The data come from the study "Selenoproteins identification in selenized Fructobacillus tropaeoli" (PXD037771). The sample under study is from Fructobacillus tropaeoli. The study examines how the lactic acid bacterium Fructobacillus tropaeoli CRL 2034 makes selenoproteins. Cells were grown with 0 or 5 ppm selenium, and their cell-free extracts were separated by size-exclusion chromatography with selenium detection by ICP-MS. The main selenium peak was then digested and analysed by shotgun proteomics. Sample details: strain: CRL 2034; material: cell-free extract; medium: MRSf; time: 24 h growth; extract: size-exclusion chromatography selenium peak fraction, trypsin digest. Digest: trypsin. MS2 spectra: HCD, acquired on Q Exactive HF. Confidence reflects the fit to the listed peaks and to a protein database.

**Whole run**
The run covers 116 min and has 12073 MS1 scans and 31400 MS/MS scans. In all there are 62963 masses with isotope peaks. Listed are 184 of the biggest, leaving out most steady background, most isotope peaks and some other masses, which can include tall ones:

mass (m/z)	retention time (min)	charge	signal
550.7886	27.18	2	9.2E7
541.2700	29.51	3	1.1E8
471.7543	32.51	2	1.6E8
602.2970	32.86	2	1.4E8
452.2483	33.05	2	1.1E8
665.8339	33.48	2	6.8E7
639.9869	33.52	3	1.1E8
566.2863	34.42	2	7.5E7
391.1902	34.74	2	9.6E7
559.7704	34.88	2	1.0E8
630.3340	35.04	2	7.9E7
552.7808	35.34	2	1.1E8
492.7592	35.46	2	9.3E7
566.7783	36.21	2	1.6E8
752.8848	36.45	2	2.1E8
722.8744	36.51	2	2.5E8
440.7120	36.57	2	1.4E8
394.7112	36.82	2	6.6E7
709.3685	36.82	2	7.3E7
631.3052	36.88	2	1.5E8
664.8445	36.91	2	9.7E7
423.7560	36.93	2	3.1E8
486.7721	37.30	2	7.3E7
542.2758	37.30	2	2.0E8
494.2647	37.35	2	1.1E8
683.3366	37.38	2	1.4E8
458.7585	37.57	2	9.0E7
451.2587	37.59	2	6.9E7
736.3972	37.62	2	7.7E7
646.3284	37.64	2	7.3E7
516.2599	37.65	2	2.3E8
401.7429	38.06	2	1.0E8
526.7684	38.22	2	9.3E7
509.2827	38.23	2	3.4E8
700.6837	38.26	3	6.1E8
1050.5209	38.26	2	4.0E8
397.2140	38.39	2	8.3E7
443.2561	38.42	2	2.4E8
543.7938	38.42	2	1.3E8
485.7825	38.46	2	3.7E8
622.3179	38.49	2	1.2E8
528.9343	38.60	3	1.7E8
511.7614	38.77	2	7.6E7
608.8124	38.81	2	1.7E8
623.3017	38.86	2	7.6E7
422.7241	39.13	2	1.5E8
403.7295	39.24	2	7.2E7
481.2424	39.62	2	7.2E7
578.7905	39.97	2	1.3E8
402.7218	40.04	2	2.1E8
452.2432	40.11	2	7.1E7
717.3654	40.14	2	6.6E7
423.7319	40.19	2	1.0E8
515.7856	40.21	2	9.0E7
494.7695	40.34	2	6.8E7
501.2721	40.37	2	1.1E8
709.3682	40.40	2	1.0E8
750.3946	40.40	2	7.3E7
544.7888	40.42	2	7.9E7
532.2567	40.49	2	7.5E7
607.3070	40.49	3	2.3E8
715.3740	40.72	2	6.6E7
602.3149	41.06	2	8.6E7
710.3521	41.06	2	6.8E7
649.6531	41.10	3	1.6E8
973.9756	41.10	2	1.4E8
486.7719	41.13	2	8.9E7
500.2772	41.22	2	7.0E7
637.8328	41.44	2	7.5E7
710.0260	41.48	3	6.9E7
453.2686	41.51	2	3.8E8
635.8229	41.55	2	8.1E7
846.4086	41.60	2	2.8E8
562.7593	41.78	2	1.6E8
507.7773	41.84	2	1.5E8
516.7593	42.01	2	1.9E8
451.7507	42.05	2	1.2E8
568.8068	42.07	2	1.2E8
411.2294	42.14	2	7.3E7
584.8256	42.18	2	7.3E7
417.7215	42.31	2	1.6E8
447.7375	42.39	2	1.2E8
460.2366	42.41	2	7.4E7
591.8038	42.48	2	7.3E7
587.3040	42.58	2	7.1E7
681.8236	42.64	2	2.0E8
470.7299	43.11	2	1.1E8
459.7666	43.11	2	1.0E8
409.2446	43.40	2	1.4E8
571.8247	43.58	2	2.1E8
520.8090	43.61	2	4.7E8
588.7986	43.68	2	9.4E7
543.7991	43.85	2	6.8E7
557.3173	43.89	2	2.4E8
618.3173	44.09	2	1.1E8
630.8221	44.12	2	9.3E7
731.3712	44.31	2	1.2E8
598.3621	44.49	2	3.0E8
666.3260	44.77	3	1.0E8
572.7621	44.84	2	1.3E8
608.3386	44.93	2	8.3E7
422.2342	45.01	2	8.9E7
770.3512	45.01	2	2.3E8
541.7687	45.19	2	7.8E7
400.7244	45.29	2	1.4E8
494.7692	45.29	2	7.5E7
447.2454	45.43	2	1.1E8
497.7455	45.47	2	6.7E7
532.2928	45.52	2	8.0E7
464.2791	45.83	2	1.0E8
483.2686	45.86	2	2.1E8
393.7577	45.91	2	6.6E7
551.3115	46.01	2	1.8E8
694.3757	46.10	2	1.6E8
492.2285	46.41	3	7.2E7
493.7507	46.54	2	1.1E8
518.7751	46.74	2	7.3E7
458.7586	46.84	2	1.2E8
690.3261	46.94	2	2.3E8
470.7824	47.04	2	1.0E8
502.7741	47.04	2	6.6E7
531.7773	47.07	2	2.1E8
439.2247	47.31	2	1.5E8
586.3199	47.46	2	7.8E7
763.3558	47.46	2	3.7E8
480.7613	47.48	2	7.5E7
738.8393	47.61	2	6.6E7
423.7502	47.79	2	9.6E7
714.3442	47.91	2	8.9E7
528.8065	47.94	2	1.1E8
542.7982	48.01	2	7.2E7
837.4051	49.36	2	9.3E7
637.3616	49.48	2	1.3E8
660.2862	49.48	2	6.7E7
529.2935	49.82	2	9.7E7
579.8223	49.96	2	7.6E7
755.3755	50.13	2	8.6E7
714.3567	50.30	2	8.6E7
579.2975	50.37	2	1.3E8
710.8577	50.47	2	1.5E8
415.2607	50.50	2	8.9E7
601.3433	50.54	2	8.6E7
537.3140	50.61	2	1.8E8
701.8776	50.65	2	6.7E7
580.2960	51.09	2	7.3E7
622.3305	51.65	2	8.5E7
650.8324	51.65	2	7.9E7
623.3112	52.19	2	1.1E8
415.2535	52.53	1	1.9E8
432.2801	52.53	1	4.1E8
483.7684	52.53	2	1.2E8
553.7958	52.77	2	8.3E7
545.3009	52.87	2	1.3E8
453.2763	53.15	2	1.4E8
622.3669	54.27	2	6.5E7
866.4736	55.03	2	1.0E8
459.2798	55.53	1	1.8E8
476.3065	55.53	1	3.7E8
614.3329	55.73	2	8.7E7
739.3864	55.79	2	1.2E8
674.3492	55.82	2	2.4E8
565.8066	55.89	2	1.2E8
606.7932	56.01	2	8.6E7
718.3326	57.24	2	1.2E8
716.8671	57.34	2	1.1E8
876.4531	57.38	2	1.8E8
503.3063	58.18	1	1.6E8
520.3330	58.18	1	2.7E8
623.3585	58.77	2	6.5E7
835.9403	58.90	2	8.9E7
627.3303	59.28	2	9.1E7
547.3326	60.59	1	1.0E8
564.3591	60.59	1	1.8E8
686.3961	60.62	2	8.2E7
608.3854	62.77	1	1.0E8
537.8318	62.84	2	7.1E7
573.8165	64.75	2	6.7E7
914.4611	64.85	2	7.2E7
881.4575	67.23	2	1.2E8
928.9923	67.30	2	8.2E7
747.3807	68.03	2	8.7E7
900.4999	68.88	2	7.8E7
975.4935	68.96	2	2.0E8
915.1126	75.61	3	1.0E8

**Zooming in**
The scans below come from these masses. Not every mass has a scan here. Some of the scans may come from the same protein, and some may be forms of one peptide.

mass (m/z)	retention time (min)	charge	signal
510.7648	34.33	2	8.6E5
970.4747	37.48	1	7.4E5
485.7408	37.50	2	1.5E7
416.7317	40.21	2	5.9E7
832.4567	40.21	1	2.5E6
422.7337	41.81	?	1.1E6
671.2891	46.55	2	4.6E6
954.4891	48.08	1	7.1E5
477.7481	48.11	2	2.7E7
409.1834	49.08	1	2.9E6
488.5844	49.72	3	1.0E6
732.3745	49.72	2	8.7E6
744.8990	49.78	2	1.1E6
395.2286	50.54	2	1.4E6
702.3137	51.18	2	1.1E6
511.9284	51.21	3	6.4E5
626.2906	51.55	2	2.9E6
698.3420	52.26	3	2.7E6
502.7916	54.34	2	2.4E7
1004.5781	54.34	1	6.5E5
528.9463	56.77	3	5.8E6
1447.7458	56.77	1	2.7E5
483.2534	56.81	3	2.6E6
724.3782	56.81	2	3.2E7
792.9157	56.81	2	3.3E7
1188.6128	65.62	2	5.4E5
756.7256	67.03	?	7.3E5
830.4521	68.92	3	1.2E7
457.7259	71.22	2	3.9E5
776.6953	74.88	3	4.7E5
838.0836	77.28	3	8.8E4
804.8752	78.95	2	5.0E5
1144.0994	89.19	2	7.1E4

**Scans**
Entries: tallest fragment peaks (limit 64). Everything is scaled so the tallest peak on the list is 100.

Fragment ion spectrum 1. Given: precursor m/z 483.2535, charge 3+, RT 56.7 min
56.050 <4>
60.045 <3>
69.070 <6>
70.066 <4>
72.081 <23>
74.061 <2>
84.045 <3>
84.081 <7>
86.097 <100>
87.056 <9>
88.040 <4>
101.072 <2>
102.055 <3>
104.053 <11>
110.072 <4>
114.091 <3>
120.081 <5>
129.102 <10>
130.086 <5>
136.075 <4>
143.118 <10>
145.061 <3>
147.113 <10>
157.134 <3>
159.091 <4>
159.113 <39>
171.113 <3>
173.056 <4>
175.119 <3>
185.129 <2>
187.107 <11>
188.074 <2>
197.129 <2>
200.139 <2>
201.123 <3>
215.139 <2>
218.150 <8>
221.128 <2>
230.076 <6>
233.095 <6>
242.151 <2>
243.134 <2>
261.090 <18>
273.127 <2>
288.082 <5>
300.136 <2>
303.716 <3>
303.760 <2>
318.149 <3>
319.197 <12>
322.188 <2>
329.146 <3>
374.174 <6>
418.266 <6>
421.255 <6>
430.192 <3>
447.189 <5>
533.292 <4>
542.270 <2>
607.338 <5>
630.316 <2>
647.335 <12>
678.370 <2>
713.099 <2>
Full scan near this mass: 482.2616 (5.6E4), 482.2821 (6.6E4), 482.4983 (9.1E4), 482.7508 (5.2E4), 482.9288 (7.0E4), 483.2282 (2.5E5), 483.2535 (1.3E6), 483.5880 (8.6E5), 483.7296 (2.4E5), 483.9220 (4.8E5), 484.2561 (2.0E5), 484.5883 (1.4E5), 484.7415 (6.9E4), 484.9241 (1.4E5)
ID: SVMELAGINDVTAK - high
Fragment annotation: 147.11 -> y_1, 74.06 -> y_1²⁺, 218.15 -> y_2, 319.20 -> y_3, 418.27 -> y_4, 533.29 -> y_5, 647.34 -> y_6, 187.11 -> b_2, 318.15 -> b_3, 447.19 -> b_4, 129.10 -> y_1-H2O, 130.09 -> y_1-NH3, 200.14 -> y_2-H2O, 201.12 -> y_2-NH3, 300.14 -> b_3-H2O, 60.05 -> a_1, 159.11 -> a_2, 143.12 -> internal GI-CO, 157.13 -> internal LA-CO, 171.11 -> internal GI, 185.13 -> internal LA, 215.14 -> internal EL-CO, 230.08 -> internal ND, 233.10 -> internal ME-CO, 242.15 -> internal LAG, 243.13 -> internal EL, 261.09 -> internal ME, 329.15 -> internal NDV, 374.17 -> internal MEL, 430.19 -> internal NDVT, 72.08 -> immonium V, 84.05 -> immonium E-H2O, 84.08 -> immonium K-NH3, 86.10 -> immonium L/I, 87.06 -> immonium N, 88.04 -> immonium D, 102.06 -> immonium E, 104.05 -> immonium M

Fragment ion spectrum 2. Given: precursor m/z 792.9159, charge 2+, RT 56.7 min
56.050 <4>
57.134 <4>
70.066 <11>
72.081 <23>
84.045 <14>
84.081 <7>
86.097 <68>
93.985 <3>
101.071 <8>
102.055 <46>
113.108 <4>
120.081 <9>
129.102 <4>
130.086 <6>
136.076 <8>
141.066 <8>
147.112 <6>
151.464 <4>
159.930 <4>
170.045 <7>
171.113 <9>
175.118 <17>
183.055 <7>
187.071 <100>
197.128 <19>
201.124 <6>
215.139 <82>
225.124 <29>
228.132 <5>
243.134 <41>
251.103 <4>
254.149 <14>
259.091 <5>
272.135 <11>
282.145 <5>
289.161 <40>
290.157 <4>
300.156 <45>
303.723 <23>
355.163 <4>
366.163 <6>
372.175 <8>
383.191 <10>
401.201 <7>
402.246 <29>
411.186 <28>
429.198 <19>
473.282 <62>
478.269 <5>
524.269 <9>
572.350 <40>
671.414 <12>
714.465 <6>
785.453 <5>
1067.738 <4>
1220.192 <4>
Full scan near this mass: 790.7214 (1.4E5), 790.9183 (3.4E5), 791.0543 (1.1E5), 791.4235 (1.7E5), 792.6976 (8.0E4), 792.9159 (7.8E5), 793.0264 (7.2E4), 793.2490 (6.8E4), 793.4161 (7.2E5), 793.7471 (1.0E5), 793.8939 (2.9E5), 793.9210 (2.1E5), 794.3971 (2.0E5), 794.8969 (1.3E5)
ID: ELGELEENVVAINR - high
Fragment annotation: 175.12 -> y_1, 289.16 -> y_2, 402.25 -> y_3, 473.28 -> y_4, 572.35 -> y_5, 671.41 -> y_6, 243.13 -> b_2, 300.16 -> b_3, 429.20 -> b_4, 272.14 -> y_2-NH3, 225.12 -> b_2-H2O, 282.15 -> b_3-H2O, 411.19 -> b_4-H2O, 524.27 -> b_5-H2O, 102.06 -> a_1, 215.14 -> a_2, 401.20 -> a_4, 171.11 -> internal LG, 187.07 -> internal GE, 228.13 -> internal IN, 259.09 -> internal EE, 372.18 -> internal ELE, 72.08 -> immonium V, 84.05 -> immonium E-H2O, 86.10 -> immonium L/I

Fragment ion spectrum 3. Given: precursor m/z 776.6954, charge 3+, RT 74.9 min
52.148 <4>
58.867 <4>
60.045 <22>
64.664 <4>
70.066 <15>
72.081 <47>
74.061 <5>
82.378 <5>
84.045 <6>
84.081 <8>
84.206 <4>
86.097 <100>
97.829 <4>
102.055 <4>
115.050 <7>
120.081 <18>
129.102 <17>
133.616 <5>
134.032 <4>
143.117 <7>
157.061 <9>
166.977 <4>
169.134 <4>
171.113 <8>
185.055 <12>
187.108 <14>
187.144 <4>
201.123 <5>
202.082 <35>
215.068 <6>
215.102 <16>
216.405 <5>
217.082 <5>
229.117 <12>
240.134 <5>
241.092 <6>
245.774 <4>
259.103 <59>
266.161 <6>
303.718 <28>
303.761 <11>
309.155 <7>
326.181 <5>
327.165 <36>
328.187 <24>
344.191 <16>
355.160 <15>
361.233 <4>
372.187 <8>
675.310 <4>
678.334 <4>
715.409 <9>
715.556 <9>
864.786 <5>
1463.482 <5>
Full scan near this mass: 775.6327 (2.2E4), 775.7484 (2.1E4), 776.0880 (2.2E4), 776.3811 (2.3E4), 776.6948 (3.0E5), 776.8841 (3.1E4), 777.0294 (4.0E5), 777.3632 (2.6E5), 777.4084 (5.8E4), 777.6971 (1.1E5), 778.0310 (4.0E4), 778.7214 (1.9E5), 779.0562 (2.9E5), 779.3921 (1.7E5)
ID: unidentified

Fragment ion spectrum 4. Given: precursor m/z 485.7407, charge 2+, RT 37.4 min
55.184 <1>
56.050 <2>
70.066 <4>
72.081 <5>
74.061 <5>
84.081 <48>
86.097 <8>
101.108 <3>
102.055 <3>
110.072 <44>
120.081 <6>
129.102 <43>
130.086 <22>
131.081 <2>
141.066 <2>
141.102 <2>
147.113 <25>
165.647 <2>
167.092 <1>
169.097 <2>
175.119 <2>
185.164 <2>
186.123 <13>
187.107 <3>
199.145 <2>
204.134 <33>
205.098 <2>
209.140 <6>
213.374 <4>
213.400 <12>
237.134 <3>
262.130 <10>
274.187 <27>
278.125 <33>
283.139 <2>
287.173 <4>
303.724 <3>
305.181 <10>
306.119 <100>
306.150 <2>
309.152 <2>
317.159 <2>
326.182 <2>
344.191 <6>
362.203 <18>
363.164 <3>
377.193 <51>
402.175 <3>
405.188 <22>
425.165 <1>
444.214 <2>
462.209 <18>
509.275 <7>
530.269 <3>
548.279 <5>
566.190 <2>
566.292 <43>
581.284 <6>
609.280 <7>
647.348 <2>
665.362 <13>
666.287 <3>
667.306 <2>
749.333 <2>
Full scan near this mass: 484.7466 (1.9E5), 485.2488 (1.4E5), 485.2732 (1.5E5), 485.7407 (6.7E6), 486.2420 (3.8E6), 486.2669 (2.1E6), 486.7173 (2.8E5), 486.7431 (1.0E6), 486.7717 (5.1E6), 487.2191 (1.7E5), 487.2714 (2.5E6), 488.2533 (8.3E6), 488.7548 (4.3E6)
ID: (-17.03)-QGHVGFGTGK - high
Fragment annotation: 147.11 -> y_1, 204.13 -> y_2, 305.18 -> y_3, 362.20 -> y_4, 509.28 -> y_5, 566.29 -> y_6, 665.36 -> y_7, 306.12 -> b_3, 405.19 -> b_4, 462.21 -> b_5, 609.28 -> b_6, 129.10 -> y_1-H2O, 130.09 -> y_1-NH3, 186.12 -> y_2-H2O, 187.11 -> y_2-NH3, 287.17 -> y_3-H2O, 344.19 -> y_4-H2O, 548.28 -> y_6-H2O, 647.35 -> y_7-H2O, 749.33 -> b_8-H2O, 141.07 -> a_2, 278.13 -> a_3, 377.19 -> a_4, 581.28 -> a_6, 205.10 -> internal GF, 209.14 -> internal HV-CO, 237.13 -> internal HV, 363.16 -> internal GFGT, 72.08 -> immonium V, 74.06 -> immonium T, 84.08 -> immonium K-NH3, 101.11 -> immonium K, 110.07 -> immonium H, 120.08 -> immonium F

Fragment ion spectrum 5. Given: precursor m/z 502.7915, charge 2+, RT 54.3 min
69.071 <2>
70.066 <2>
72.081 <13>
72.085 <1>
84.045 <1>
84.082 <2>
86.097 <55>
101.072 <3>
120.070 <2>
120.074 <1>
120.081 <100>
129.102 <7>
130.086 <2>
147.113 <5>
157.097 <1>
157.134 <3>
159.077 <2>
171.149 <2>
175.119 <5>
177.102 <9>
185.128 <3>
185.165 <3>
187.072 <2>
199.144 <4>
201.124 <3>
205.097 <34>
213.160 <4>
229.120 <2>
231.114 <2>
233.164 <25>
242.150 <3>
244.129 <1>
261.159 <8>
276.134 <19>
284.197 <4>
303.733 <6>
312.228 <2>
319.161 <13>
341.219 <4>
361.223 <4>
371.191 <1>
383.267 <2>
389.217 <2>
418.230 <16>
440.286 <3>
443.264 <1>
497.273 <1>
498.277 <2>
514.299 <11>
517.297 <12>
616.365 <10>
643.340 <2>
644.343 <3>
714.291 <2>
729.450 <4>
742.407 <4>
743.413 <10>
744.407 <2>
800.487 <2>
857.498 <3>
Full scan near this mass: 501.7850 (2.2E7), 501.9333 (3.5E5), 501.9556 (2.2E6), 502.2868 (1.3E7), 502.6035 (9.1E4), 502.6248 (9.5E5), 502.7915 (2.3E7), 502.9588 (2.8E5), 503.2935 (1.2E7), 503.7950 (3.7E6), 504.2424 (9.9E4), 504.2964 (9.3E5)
ID: FGALVVVGDK - high
Fragment annotation: 147.11 -> y_1, 319.16 -> y_3, 418.23 -> y_4, 517.30 -> y_5, 616.37 -> y_6, 729.45 -> y_7, 800.49 -> y_8, 205.10 -> b_2, 276.13 -> b_3, 389.22 -> b_4, 129.10 -> y_1-H2O, 130.09 -> y_1-NH3, 244.13 -> y_2-H2O, 177.10 -> a_2, 361.22 -> a_4, 157.10 -> internal VG, 157.13 -> internal AL-CO, 171.15 -> internal VV-CO, 185.13 -> internal AL, 185.17 -> internal LV-CO, 199.14 -> internal VV, 213.16 -> internal LV, 242.15 -> internal GAL, 284.20 -> internal ALV, 312.23 -> internal LVV, 341.22 -> internal GALV, 371.19 -> internal VVGD, 383.27 -> internal ALVV, 72.08 -> immonium V, 84.08 -> immonium K-NH3, 86.10 -> immonium L/I, 120.08 -> immonium F

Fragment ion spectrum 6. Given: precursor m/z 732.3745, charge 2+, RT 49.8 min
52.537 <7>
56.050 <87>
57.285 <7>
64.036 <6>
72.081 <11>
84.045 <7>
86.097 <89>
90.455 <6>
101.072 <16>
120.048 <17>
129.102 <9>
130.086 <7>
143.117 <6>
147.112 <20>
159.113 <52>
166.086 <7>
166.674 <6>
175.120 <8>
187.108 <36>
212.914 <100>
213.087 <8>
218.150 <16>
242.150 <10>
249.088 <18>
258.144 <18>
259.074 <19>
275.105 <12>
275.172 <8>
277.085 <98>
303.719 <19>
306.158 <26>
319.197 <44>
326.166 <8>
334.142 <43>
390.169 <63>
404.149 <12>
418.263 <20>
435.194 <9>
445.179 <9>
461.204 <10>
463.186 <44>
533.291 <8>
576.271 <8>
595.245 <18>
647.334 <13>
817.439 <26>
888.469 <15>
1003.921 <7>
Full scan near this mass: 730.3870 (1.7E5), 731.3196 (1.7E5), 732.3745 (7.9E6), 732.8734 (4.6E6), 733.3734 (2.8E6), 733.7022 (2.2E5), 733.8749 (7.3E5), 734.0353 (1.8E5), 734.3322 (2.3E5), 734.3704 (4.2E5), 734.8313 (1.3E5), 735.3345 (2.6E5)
Relative to scan 1, this peptide measures about 16.00 Da heavier. The peaks in common include scan 1's b_2, y_1, y_2, y_3, y_4, y_5 and y_6. Moved by the same mass: scan 1's b_3 to 334.14, b_4 to 463.19.
ID: SVM(+15.99)ELAGINDVTAK - high
Fragment annotation: 147.11 -> y_1, 218.15 -> y_2, 319.20 -> y_3, 418.26 -> y_4, 533.29 -> y_5, 647.33 -> y_6, 817.44 -> y_8, 888.47 -> y_9, 187.11 -> b_2, 334.14 -> b_3, 463.19 -> b_4, 576.27 -> b_5, 129.10 -> y_1-H2O, 130.09 -> y_1-NH3, 445.18 -> b_4-H2O, 159.11 -> a_2, 242.15 -> internal LAG, 249.09 -> internal M(+15.99)E-CO, 259.07 -> internal M(+15.99)E-H2O, 277.09 -> internal M(+15.99)E, 390.17 -> internal M(+15.99)EL, 461.20 -> internal M(+15.99)ELA, 72.08 -> immonium V, 84.05 -> immonium E-H2O, 86.10 -> immonium L/I

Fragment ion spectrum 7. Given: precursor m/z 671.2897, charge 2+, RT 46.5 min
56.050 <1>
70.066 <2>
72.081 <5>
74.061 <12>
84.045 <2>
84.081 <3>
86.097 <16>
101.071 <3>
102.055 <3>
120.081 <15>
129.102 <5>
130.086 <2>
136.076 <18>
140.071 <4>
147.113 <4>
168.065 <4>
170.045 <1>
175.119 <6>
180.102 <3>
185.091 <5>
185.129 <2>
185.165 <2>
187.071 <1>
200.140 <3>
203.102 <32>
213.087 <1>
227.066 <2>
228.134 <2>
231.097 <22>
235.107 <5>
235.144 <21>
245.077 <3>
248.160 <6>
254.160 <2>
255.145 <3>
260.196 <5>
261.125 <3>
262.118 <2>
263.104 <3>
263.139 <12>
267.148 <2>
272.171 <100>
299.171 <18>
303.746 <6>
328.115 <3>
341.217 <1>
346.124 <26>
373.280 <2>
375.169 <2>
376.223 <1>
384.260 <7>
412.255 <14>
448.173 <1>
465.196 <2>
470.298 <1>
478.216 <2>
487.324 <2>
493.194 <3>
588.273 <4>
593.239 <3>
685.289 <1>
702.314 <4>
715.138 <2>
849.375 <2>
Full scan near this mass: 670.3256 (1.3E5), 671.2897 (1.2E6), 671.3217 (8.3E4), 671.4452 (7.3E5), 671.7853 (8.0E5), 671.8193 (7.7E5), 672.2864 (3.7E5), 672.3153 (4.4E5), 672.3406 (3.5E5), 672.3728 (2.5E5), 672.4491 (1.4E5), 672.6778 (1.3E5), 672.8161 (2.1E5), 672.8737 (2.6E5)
ID: TEDFFNSNDPR - high
Fragment annotation: 175.12 -> y_1, 272.17 -> y_2, 588.27 -> y_5, 702.31 -> y_6, 849.38 -> y_7, 231.10 -> b_2, 346.12 -> b_3, 493.19 -> b_4, 254.16 -> y_2-H2O, 255.15 -> y_2-NH3, 685.29 -> y_6-NH3, 213.09 -> b_2-H2O, 328.12 -> b_3-H2O, 74.06 -> a_1, 203.10 -> a_2, 465.20 -> a_4, 227.07 -> internal ED-H2O, 235.11 -> internal DF-CO, 245.08 -> internal ED, 262.12 -> internal FN, 263.10 -> internal DF, 70.07 -> immonium P, 84.05 -> immonium E-H2O, 102.06 -> immonium E, 120.08 -> immonium F

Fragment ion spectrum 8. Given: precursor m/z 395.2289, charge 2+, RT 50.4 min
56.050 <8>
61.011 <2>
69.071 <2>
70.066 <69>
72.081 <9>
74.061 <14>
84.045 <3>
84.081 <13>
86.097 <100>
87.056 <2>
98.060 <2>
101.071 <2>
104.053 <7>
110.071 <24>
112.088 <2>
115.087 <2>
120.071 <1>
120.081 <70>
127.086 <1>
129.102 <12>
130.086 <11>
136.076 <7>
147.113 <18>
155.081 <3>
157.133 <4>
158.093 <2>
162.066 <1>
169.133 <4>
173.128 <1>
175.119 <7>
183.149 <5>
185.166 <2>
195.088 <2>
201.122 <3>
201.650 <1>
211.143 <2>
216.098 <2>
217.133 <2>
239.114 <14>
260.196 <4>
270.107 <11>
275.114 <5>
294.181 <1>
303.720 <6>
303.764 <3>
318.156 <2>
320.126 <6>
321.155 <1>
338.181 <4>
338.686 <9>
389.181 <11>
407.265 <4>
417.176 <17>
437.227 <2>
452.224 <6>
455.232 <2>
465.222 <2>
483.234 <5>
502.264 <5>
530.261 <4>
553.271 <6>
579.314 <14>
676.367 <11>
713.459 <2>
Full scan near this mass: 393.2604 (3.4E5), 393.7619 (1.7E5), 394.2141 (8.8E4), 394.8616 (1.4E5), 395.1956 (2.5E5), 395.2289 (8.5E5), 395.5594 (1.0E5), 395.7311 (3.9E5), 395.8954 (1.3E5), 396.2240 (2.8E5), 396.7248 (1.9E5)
ID: LPGDFIK - fairly high
Fragment annotation: 147.11 -> y_1, 260.20 -> y_2, 407.27 -> y_3, 579.31 -> y_5, 676.37 -> y_6, 338.69 -> y_6²⁺, 211.14 -> b_2, 530.26 -> b_5, 129.10 -> y_1-H2O, 130.09 -> y_1-NH3, 183.15 -> a_2, 502.26 -> a_5, 127.09 -> internal PG-CO, 155.08 -> internal PG, 270.11 -> internal PGD, 320.13 -> internal GDF, 417.18 -> internal PGDF, 70.07 -> immonium P, 84.08 -> immonium K-NH3, 86.10 -> immonium L/I, 120.08 -> immonium F

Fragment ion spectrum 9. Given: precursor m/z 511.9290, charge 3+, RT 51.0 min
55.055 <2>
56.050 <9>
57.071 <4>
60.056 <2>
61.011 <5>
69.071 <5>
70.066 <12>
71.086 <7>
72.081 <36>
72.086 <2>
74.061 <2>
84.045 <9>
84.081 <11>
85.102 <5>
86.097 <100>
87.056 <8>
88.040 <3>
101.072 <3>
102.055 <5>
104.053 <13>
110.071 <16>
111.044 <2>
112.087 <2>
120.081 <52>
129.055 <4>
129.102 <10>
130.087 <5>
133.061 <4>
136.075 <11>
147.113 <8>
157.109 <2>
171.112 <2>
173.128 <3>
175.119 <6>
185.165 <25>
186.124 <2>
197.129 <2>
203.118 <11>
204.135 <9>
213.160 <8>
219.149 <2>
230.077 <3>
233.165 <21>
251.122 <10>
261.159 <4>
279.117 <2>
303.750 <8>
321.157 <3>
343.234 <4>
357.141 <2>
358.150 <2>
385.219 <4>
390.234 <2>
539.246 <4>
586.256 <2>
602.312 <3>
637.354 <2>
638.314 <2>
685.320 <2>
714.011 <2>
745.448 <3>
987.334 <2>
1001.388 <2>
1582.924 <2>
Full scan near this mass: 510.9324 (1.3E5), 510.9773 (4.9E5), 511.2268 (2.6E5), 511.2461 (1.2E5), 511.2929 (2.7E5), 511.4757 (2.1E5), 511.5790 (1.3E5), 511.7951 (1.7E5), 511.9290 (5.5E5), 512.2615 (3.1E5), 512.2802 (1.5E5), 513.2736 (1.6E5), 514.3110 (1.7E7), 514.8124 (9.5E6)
ID: IVFIDNGHVGYDGK - fairly high
Fragment annotation: 147.11 -> y_1, 74.06 -> y_1²⁺, 204.14 -> y_2, 539.25 -> y_5, 638.31 -> y_6, 213.16 -> b_2, 129.10 -> y_1-H2O, 130.09 -> y_1-NH3, 186.12 -> y_2-H2O, 185.17 -> a_2, 230.08 -> internal DN, 233.17 -> internal FI-CO, 261.16 -> internal FI, 72.08 -> immonium V, 84.08 -> immonium K-NH3, 86.10 -> immonium L/I, 87.06 -> immonium N, 88.04 -> immonium D, 110.07 -> immonium H, 120.08 -> immonium F, 136.08 -> immonium Y

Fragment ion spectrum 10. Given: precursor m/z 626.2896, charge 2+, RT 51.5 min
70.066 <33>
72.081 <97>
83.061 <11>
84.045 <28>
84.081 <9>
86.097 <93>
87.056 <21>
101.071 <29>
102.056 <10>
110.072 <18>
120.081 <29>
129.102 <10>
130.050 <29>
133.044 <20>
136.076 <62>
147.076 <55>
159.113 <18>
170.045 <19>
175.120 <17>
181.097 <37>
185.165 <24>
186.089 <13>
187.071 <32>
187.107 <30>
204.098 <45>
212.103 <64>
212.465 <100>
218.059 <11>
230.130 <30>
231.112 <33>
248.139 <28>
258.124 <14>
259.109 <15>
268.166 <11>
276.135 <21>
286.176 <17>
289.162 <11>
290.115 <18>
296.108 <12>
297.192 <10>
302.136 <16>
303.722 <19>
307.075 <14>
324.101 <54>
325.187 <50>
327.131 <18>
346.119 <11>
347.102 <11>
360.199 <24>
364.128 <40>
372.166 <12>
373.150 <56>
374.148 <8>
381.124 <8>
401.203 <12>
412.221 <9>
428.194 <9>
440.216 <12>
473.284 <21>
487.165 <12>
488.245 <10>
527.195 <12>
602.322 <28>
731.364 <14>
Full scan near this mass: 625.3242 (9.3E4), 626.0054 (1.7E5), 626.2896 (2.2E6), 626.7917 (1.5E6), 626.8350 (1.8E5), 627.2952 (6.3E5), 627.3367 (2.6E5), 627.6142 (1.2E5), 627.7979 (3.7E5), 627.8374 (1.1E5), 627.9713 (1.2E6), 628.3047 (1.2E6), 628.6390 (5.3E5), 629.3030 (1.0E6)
ID: QFNMEELANR - fairly high
Fragment annotation: 175.12 -> y_1, 289.16 -> y_2, 360.20 -> y_3, 473.28 -> y_4, 602.32 -> y_5, 731.36 -> y_6, 276.14 -> b_2, 258.12 -> b_2-H2O, 259.11 -> b_2-NH3, 372.17 -> b_3-H2O, 373.15 -> b_3-NH3, 101.07 -> a_1, 248.14 -> a_2, 84.05 -> immonium E-H2O, 86.10 -> immonium L/I, 87.06 -> immonium N, 102.06 -> immonium E, 120.08 -> immonium F

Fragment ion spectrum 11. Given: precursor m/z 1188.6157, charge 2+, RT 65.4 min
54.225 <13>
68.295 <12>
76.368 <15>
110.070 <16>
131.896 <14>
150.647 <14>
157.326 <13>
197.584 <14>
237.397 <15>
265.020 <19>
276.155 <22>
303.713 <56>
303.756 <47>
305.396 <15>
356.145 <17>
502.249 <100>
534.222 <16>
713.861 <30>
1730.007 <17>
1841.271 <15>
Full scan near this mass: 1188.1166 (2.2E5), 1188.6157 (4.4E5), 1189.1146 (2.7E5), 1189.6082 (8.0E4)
ID: unknown

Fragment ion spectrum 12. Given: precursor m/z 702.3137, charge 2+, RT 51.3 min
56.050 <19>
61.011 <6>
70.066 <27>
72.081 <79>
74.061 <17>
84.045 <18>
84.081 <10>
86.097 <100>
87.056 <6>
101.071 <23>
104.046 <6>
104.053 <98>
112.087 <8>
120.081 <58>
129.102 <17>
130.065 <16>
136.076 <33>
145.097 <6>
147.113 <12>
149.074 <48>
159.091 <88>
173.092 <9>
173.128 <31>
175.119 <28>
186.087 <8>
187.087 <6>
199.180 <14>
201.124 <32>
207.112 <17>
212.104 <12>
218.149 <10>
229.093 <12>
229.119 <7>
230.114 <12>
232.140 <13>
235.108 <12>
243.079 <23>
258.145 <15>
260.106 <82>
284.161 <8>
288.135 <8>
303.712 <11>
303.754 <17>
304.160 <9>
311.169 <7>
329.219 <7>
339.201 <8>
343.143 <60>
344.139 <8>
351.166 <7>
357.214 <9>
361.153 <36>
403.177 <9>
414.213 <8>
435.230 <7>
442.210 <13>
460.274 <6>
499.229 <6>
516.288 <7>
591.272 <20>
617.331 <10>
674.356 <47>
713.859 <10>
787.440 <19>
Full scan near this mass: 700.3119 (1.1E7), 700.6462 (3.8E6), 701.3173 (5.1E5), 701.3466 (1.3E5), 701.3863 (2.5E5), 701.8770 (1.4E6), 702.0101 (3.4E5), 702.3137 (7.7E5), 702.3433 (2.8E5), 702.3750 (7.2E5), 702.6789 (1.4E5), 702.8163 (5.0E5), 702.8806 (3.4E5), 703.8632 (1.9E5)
ID: FSWTYQGTEER - fairly high
Fragment annotation: 175.12 -> y_1, 304.16 -> y_2, 591.27 -> y_5, 235.11 -> b_2, 351.17 -> y_6-H2O²⁺, 403.18 -> b_3-H2O, 207.11 -> a_2, 74.06 -> immonium T, 84.05 -> immonium E-H2O, 101.07 -> immonium Q, 112.09 -> immonium R-NH3, 120.08 -> immonium F, 136.08 -> immonium Y, 159.09 -> immonium W
Another precursor seems to contribute: MQTVGVIGTGNIGR [z=2] - 232.14 -> y_2, 260.11 -> b_2, 361.15 -> b_3, 516.29 -> y_5, 674.36 -> y_7, 787.44 -> y_8

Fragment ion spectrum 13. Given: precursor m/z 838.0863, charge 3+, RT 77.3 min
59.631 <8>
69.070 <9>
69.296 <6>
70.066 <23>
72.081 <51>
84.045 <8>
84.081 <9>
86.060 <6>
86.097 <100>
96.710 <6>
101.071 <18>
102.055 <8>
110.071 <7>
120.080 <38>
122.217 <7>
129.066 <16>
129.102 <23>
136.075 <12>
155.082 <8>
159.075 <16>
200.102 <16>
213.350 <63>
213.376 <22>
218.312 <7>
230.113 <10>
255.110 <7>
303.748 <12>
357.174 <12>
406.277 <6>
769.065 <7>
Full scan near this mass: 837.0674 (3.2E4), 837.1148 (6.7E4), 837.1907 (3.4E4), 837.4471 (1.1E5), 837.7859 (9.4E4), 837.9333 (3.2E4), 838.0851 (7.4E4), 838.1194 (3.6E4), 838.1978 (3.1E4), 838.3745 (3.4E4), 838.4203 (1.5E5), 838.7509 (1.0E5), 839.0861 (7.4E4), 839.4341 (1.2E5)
ID: no reliable match

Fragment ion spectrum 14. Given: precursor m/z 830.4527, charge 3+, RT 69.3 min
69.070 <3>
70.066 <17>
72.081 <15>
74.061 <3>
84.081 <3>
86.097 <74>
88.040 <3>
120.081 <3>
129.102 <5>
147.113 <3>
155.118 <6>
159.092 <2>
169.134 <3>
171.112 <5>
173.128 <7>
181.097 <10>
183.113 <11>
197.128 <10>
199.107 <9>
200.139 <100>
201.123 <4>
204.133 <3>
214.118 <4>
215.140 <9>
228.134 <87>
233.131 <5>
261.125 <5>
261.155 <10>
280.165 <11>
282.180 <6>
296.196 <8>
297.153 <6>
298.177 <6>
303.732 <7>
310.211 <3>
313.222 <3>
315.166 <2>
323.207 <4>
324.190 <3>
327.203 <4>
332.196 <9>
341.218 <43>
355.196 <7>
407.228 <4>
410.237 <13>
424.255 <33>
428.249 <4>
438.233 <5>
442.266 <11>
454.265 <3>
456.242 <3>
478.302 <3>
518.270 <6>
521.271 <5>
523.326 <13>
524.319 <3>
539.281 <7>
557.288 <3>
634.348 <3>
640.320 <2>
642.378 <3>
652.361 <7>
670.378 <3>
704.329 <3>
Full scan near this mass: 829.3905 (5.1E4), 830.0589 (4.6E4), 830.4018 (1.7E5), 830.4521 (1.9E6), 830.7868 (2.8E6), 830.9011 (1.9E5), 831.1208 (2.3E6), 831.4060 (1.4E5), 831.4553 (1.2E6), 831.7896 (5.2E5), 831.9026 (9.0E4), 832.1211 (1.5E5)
ID: NLITVPTVGTTIPHEVLGEWAGGK - fairly high
Fragment annotation: 147.11 -> y_1, 74.06 -> y_1²⁺, 204.13 -> y_2, 261.16 -> y_3, 332.20 -> y_4, 518.27 -> y_5, 704.33 -> y_7, 640.32 -> y_12²⁺, 228.13 -> b_2, 341.22 -> b_3, 442.27 -> b_4, 129.10 -> y_1-H2O, 315.17 -> y_4-NH3, 323.21 -> b_3-H2O, 324.19 -> b_3-NH3, 424.26 -> b_4-H2O, 523.33 -> b_5-H2O, 200.14 -> a_2, 313.22 -> a_3, 169.13 -> internal VP-CO, 171.11 -> internal LG, 173.13 -> internal TV-CO, 181.10 -> internal PT-H2O, 183.11 -> internal TV-H2O, 197.13 -> internal VP, 199.11 -> internal PT, 201.12 -> internal TV, 215.14 -> internal IT, 280.17 -> internal TVP-H2O, 298.18 -> internal TVP, 355.20 -> internal PTVG, 456.24 -> internal PTVGT, 557.29 -> internal PTVGTT, 70.07 -> immonium P, 72.08 -> immonium V, 84.08 -> immonium K-NH3, 86.10 -> immonium L/I, 159.09 -> immonium W

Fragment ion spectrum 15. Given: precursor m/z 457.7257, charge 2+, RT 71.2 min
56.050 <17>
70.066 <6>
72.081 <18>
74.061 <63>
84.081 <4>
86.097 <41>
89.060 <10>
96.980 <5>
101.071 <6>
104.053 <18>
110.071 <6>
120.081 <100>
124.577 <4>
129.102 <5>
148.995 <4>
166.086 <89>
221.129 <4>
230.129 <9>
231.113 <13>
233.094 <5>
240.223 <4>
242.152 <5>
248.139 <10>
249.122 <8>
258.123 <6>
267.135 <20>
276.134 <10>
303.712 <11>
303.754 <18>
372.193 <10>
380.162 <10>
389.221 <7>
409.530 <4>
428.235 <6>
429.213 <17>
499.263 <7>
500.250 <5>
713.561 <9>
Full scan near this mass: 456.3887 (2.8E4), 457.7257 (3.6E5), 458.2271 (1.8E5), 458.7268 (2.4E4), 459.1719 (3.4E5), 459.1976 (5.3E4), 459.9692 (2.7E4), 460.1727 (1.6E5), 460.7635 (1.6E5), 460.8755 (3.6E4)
ID: QFLGAMTF - low
Fragment annotation: 166.09 -> y_1, 267.14 -> y_2, 276.13 -> b_2, 389.22 -> b_3, 249.12 -> y_2-H2O, 380.16 -> y_3-H2O, 258.12 -> b_2-H2O, 372.19 -> b_3-NH3, 428.24 -> b_4-H2O, 429.21 -> b_4-NH3, 499.26 -> b_5-H2O, 500.25 -> b_5-NH3, 101.07 -> a_1, 248.14 -> a_2, 233.09 -> internal MT, 242.15 -> internal LGA, 74.06 -> immonium T, 86.10 -> immonium L/I, 104.05 -> immonium M, 120.08 -> immonium F

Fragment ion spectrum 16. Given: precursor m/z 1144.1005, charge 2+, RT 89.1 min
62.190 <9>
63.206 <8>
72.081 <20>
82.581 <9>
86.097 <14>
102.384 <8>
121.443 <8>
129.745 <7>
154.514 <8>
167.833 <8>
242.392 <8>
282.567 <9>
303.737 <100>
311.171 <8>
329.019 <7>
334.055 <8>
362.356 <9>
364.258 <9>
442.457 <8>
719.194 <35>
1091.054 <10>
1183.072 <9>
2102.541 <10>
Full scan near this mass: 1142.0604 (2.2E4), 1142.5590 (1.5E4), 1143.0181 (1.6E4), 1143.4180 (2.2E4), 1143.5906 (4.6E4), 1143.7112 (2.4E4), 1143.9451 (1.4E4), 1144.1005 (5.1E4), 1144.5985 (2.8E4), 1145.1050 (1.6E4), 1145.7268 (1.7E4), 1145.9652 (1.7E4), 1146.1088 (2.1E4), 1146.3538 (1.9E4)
ID: no peptide assigned

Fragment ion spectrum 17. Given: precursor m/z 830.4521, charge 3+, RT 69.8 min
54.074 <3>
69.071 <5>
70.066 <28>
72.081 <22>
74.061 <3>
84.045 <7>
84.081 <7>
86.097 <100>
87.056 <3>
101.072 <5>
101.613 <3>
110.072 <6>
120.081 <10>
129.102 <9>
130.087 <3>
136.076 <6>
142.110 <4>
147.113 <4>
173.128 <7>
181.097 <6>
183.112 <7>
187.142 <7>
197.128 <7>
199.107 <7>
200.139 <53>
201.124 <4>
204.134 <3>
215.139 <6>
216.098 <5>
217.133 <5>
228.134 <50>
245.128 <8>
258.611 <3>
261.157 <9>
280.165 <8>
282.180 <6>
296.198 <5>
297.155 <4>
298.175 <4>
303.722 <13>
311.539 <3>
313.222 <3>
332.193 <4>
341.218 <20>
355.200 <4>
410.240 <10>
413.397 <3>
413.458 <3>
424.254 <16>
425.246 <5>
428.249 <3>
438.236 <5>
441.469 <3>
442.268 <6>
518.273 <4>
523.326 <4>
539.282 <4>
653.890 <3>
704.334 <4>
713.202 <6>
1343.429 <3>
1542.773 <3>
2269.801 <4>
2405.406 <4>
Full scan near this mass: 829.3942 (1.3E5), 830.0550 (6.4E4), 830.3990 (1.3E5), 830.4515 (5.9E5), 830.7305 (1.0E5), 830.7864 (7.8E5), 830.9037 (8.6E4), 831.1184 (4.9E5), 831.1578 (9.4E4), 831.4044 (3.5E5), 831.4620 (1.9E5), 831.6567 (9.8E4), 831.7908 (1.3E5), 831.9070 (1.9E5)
Same precursor as scan 14 and at about the same time. Recurring here: that scan's b_4, y_1, y_1²⁺, y_2, y_3, y_4, y_5 and y_7.
ID: NLITVPTVGTTIPHEVLGEWAGGK - fairly high
Fragment annotation: 147.11 -> y_1, 74.06 -> y_1²⁺, 204.13 -> y_2, 261.16 -> y_3, 332.19 -> y_4, 518.27 -> y_5, 704.33 -> y_7, 228.13 -> b_2, 341.22 -> b_3, 442.27 -> b_4, 129.10 -> y_1-H2O, 130.09 -> y_1-NH3, 424.25 -> b_4-H2O, 425.25 -> b_4-NH3, 523.33 -> b_5-H2O, 87.06 -> a_1, 200.14 -> a_2, 313.22 -> a_3, 173.13 -> internal TV-CO, 181.10 -> internal PT-H2O, 183.11 -> internal TV-H2O, 187.14 -> internal IT-CO, 197.13 -> internal VP, 199.11 -> internal PT, 201.12 -> internal TV, 215.14 -> internal IT, 280.17 -> internal TVP-H2O, 298.18 -> internal TVP, 355.20 -> internal PTVG, 70.07 -> immonium P, 72.08 -> immonium V, 84.05 -> immonium E-H2O, 84.08 -> immonium K-NH3, 86.10 -> immonium L/I, 110.07 -> immonium H

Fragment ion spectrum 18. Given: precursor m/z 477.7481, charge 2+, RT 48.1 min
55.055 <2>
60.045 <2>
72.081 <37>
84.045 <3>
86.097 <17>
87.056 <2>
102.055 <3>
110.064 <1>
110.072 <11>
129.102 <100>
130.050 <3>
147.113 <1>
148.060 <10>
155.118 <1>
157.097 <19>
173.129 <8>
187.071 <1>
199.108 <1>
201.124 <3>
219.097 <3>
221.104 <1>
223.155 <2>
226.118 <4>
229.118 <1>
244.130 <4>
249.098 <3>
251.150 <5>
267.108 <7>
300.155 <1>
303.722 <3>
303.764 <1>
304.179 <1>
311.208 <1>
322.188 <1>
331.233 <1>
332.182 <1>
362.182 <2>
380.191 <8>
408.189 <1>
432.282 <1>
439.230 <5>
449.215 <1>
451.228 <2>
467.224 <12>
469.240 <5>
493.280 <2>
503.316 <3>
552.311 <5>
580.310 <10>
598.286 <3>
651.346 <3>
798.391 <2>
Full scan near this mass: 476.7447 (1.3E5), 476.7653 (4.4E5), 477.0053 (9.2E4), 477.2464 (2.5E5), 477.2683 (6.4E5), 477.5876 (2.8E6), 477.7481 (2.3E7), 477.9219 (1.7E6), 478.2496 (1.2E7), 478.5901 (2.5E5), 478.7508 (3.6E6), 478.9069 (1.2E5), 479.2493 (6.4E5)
ID: GVSLEHLAE - high
Fragment annotation: 148.06 -> y_1, 219.10 -> y_2, 332.18 -> y_3, 469.24 -> y_4, 598.29 -> y_5, 157.10 -> b_2, 244.13 -> b_3, 130.05 -> y_1-H2O, 451.23 -> y_4-H2O, 226.12 -> b_3-H2O, 129.10 -> a_2, 173.13 -> internal SL-CO, 201.12 -> internal SL, 223.16 -> internal HL-CO, 249.10 -> internal EH-H2O, 251.15 -> internal HL, 267.11 -> internal EH, 322.19 -> internal HLA, 362.18 -> internal LEH-H2O, 380.19 -> internal LEH, 467.22 -> internal SLEH, 493.28 -> internal LEHL, 60.05 -> immonium S, 72.08 -> immonium V, 84.05 -> immonium E-H2O, 86.10 -> immonium L/I, 102.06 -> immonium E, 110.07 -> immonium H

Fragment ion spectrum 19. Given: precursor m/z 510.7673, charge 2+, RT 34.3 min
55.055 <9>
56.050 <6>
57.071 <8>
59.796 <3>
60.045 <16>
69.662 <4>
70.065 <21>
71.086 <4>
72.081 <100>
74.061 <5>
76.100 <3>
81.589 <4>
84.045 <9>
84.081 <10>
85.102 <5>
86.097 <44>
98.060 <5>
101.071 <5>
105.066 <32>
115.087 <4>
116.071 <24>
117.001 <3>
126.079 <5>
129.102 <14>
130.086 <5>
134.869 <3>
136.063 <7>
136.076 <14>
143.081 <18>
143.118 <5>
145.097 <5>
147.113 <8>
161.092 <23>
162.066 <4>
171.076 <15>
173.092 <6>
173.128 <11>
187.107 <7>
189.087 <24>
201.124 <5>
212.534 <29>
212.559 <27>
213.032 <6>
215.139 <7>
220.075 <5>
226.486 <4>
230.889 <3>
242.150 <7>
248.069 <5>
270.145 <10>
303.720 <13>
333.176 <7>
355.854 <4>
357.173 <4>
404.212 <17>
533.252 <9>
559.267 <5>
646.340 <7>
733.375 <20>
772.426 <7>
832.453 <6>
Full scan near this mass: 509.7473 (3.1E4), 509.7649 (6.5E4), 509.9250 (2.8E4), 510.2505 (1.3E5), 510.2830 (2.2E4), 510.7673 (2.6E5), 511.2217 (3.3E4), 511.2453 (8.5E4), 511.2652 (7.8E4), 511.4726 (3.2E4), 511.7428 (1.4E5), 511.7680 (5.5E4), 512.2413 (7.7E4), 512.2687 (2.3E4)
ID: STVSIEAGEK - fairly high
Fragment annotation: 147.11 -> y_1, 333.18 -> y_3, 404.21 -> y_4, 533.25 -> y_5, 646.34 -> y_6, 733.38 -> y_7, 832.45 -> y_8, 189.09 -> b_2, 129.10 -> y_1-H2O, 130.09 -> y_1-NH3, 171.08 -> b_2-H2O, 270.15 -> b_3-H2O, 357.17 -> b_4-H2O, 60.05 -> a_1, 161.09 -> a_2, 173.13 -> internal TV-CO, 187.11 -> internal VS, 201.12 -> internal TV, 72.08 -> immonium V, 74.06 -> immonium T, 84.05 -> immonium E-H2O, 84.08 -> immonium K-NH3, 86.10 -> immonium L/I

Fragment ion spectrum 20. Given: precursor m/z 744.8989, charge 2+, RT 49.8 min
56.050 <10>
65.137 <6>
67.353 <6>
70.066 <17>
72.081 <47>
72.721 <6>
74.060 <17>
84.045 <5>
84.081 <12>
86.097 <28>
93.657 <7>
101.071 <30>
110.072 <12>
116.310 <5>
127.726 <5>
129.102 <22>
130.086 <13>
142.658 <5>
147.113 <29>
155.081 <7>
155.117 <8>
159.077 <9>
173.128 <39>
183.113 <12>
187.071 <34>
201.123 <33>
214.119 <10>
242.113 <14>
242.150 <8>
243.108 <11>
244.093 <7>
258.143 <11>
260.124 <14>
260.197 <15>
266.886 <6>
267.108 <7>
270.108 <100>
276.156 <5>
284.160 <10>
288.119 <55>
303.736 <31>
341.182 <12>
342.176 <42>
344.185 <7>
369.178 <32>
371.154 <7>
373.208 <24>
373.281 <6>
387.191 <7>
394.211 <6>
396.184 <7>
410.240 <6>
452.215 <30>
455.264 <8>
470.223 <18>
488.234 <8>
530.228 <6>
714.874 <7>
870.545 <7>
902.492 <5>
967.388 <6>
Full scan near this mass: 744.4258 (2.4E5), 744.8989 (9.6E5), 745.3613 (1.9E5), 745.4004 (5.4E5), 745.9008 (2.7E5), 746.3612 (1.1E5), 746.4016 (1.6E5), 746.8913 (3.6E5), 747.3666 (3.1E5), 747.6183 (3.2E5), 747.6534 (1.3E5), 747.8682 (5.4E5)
ID: DATVTVGNQTEILK - high
Fragment annotation: 147.11 -> y_1, 260.20 -> y_2, 373.28 -> y_3, 902.49 -> y_8, 187.07 -> b_2, 288.12 -> b_3, 387.19 -> b_4, 488.23 -> b_5, 129.10 -> y_1-H2O, 130.09 -> y_1-NH3, 270.11 -> b_3-H2O, 369.18 -> b_4-H2O, 470.22 -> b_5-H2O, 159.08 -> a_2, 260.12 -> a_3, 173.13 -> internal TV-CO, 183.11 -> internal TV-H2O, 201.12 -> internal TV, 243.11 -> internal NQ, 258.14 -> internal TVG, 373.21 -> internal ATVT, 72.08 -> immonium V, 74.06 -> immonium T, 84.05 -> immonium E-H2O, 84.08 -> immonium K-NH3, 86.10 -> immonium L/I, 101.07 -> immonium Q

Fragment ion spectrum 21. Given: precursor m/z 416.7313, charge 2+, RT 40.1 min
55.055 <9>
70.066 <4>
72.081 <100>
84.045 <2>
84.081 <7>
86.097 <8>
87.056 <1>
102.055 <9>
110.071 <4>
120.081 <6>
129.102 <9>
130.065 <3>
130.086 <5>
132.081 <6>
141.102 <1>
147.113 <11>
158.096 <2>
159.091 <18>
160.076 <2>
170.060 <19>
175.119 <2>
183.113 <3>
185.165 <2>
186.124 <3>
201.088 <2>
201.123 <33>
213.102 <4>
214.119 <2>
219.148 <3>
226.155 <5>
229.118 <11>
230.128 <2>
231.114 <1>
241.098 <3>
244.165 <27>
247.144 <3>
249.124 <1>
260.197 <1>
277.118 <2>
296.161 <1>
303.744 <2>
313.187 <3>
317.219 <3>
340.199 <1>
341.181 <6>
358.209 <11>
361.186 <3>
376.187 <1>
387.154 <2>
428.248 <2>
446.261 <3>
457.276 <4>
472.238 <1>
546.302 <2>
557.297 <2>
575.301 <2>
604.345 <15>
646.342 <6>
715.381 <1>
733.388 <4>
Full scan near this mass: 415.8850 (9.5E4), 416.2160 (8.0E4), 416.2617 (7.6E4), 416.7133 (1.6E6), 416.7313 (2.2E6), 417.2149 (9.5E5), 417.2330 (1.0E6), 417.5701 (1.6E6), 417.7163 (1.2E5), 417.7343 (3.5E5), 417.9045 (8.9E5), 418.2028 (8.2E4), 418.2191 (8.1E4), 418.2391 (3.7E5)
ID: VEFVNPK - high
Fragment annotation: 147.11 -> y_1, 244.17 -> y_2, 358.21 -> y_3, 457.28 -> y_4, 604.35 -> y_5, 733.39 -> y_6, 229.12 -> b_2, 376.19 -> b_3, 129.10 -> y_1-H2O, 130.09 -> y_1-NH3, 226.16 -> y_2-H2O, 340.20 -> y_3-H2O, 341.18 -> y_3-NH3, 715.38 -> y_6-H2O, 201.12 -> a_2, 186.12 -> internal VN-CO, 214.12 -> internal VN, 219.15 -> internal FV-CO, 247.14 -> internal FV, 249.12 -> internal EF-CO, 277.12 -> internal EF, 361.19 -> internal FVN, 70.07 -> immonium P, 72.08 -> immonium V, 84.05 -> immonium E-H2O, 84.08 -> immonium K-NH3, 87.06 -> immonium N, 102.06 -> immonium E, 120.08 -> immonium F

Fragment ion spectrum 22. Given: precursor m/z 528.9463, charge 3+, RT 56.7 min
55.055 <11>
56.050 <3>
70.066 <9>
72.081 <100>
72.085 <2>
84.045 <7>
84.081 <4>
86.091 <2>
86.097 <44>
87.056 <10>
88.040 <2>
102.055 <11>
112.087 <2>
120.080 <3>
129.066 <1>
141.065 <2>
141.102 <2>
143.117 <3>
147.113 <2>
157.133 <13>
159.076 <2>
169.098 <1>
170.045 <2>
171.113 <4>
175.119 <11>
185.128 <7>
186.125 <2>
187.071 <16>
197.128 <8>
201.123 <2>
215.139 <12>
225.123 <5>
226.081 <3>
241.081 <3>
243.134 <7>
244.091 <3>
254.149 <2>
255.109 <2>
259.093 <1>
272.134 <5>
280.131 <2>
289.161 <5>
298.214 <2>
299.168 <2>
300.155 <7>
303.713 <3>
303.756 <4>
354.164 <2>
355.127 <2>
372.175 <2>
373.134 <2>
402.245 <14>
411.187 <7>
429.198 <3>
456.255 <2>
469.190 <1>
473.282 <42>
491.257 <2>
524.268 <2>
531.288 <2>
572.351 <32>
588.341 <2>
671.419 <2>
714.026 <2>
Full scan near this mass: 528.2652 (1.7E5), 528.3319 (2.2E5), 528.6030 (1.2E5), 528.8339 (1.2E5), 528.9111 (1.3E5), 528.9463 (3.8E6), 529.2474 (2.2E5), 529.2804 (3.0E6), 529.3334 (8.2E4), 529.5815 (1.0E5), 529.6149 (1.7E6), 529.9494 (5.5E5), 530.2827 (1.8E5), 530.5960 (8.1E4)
The same neutral mass as scan 2, at another charge and at about the same time. The peaks in common include scan 2's b_3, b_4, y_1, y_2, y_3, y_4, y_5 and y_6.
ID: ELGELEENVVAINR - high
Fragment annotation: 175.12 -> y_1, 289.16 -> y_2, 402.25 -> y_3, 473.28 -> y_4, 572.35 -> y_5, 671.42 -> y_6, 243.13 -> b_2, 300.16 -> b_3, 429.20 -> b_4, 272.13 -> y_2-NH3, 456.26 -> y_4-NH3, 225.12 -> b_2-H2O, 411.19 -> b_4-H2O, 524.27 -> b_5-H2O, 102.06 -> a_1, 215.14 -> a_2, 143.12 -> internal LG-CO, 157.13 -> internal AI-CO, 159.08 -> internal GE-CO, 171.11 -> internal LG, 185.13 -> internal AI, 187.07 -> internal GE, 226.08 -> internal EN-H2O, 241.08 -> internal EE-H2O, 244.09 -> internal EN, 259.09 -> internal EE, 299.17 -> internal AIN, 354.16 -> internal ELE-H2O, 355.13 -> internal EEN-H2O, 372.18 -> internal ELE, 373.13 -> internal EEN, 72.08 -> immonium V, 84.05 -> immonium E-H2O, 86.10 -> immonium L/I, 87.06 -> immonium N, 112.09 -> immonium R-NH3

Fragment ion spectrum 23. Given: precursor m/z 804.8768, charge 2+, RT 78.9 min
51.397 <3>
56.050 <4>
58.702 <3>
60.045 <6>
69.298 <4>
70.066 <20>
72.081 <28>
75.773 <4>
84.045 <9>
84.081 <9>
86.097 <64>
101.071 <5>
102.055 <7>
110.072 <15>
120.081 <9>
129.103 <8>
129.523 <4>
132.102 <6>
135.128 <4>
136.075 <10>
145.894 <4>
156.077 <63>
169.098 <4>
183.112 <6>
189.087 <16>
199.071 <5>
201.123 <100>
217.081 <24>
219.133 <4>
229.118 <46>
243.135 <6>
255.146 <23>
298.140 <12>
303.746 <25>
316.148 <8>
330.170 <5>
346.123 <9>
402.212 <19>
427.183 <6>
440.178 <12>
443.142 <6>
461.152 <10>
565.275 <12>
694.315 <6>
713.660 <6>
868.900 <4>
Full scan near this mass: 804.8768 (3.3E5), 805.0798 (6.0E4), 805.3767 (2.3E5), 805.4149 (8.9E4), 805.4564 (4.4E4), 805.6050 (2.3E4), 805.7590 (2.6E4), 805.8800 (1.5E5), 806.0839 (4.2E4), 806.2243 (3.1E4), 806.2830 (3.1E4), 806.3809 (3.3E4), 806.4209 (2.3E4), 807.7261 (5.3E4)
ID: DLSEEDLLEYFVH - high
Fragment annotation: 156.08 -> y_1, 255.15 -> y_2, 402.21 -> y_3, 565.28 -> y_4, 694.32 -> y_5, 229.12 -> b_2, 316.15 -> b_3, 298.14 -> b_3-H2O, 427.18 -> b_4-H2O, 201.12 -> a_2, 189.09 -> internal SE-CO, 199.07 -> internal SE-H2O, 217.08 -> internal SE, 243.14 -> internal LE, 346.12 -> internal SEE, 440.18 -> internal EYF, 461.15 -> internal SEED, 60.05 -> immonium S, 72.08 -> immonium V, 84.05 -> immonium E-H2O, 86.10 -> immonium L/I, 102.06 -> immonium E, 110.07 -> immonium H, 120.08 -> immonium F, 136.08 -> immonium Y

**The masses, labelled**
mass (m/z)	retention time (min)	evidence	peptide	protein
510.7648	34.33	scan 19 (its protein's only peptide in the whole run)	STVSIEAGEK	divIB (rests on one peptide)
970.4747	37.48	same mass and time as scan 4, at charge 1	(-17.03)-QGHVGFGTGK	rpsE
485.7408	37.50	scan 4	(-17.03)-QGHVGFGTGK	rpsE
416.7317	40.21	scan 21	VEFVNPK	rpsE
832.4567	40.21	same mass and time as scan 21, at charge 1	VEFVNPK	rpsE
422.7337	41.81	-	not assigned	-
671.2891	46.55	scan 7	TEDFFNSNDPR	ATPase component (GlnQ) (A0A3F3H1J5)
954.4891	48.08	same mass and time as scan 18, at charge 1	GVSLEHLAE	rpsE
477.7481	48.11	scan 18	GVSLEHLAE	rpsE
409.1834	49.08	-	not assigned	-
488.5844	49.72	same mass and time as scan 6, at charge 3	SVM(+15.99)ELAGINDVTAK	rpsE
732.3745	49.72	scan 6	SVM(+15.99)ELAGINDVTAK	rpsE
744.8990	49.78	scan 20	DATVTVGNQTEILK	ATPase component (PhnK) (A0ABM9MW97)
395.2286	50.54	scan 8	LPGDFIK	Pseudouridine synthase (A0A3F3HEW0)
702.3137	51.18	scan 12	FSWTYQGTEER	Pseudouridine synthase (A0A3F3HEW0)
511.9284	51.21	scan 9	IVFIDNGHVGYDGK	ATPase component (GlnQ) (A0A3F3H1J5)
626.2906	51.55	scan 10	QFNMEELANR	ATPase component (GlnQ) (A0A3F3H1J5)
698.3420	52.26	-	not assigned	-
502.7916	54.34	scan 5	FGALVVVGDK	rpsE
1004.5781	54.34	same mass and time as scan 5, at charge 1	FGALVVVGDK	rpsE
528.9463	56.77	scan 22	ELGELEENVVAINR	rpsE
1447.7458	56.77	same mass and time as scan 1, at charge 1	SVMELAGINDVTAK	rpsE
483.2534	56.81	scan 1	SVMELAGINDVTAK	rpsE
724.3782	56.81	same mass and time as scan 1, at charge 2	SVMELAGINDVTAK	rpsE
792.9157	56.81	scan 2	ELGELEENVVAINR	rpsE
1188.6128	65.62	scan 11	not assigned	-
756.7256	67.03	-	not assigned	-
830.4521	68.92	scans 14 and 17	NLITVPTVGTTIPHEVLGEWAGGK	rpsE
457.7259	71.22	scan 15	QFLGAMTF (uncertain)	ATPase component (GlnQ) (A0A3F3H1J5), if the peptide is right
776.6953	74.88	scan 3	not assigned	-
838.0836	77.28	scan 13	not assigned	-
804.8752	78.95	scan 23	DLSEEDLLEYFVH	ATPase component (PhnK) (A0ABM9MW97)
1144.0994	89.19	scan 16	not assigned	-

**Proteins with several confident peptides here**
- Scans 1, 2, 4, 5, 6, 14, 17, 18, 21 and 22: 7 peptides of Small ribosomal subunit protein uS5 (rpsE, A0ABM9MYD2). These scans cover residues 2-22, 35-54, 72-95, 115-128 and 160-168 of its 168 residues.
- Scans 7, 9 and 10: 3 peptides of ATPase component (GlnQ) (FTRO_0041370, A0A3F3H1J5). These scans cover residues 127-136 and 210-234 of its 244 residues. Scan 15 may belong here too.
- Scans 8 and 12: 2 peptides of Pseudouridine synthase (FTRO_0030230, A0A3F3HEW0). These scans cover residues 3-13 and 188-194 of its 301 residues.
- Scans 20 and 23: 2 peptides of ATPase component (PhnK) (R53137_KAKDMLNK_00991, A0ABM9MW97). These scans cover residues 10-23 and 239-251 of its 251 residues.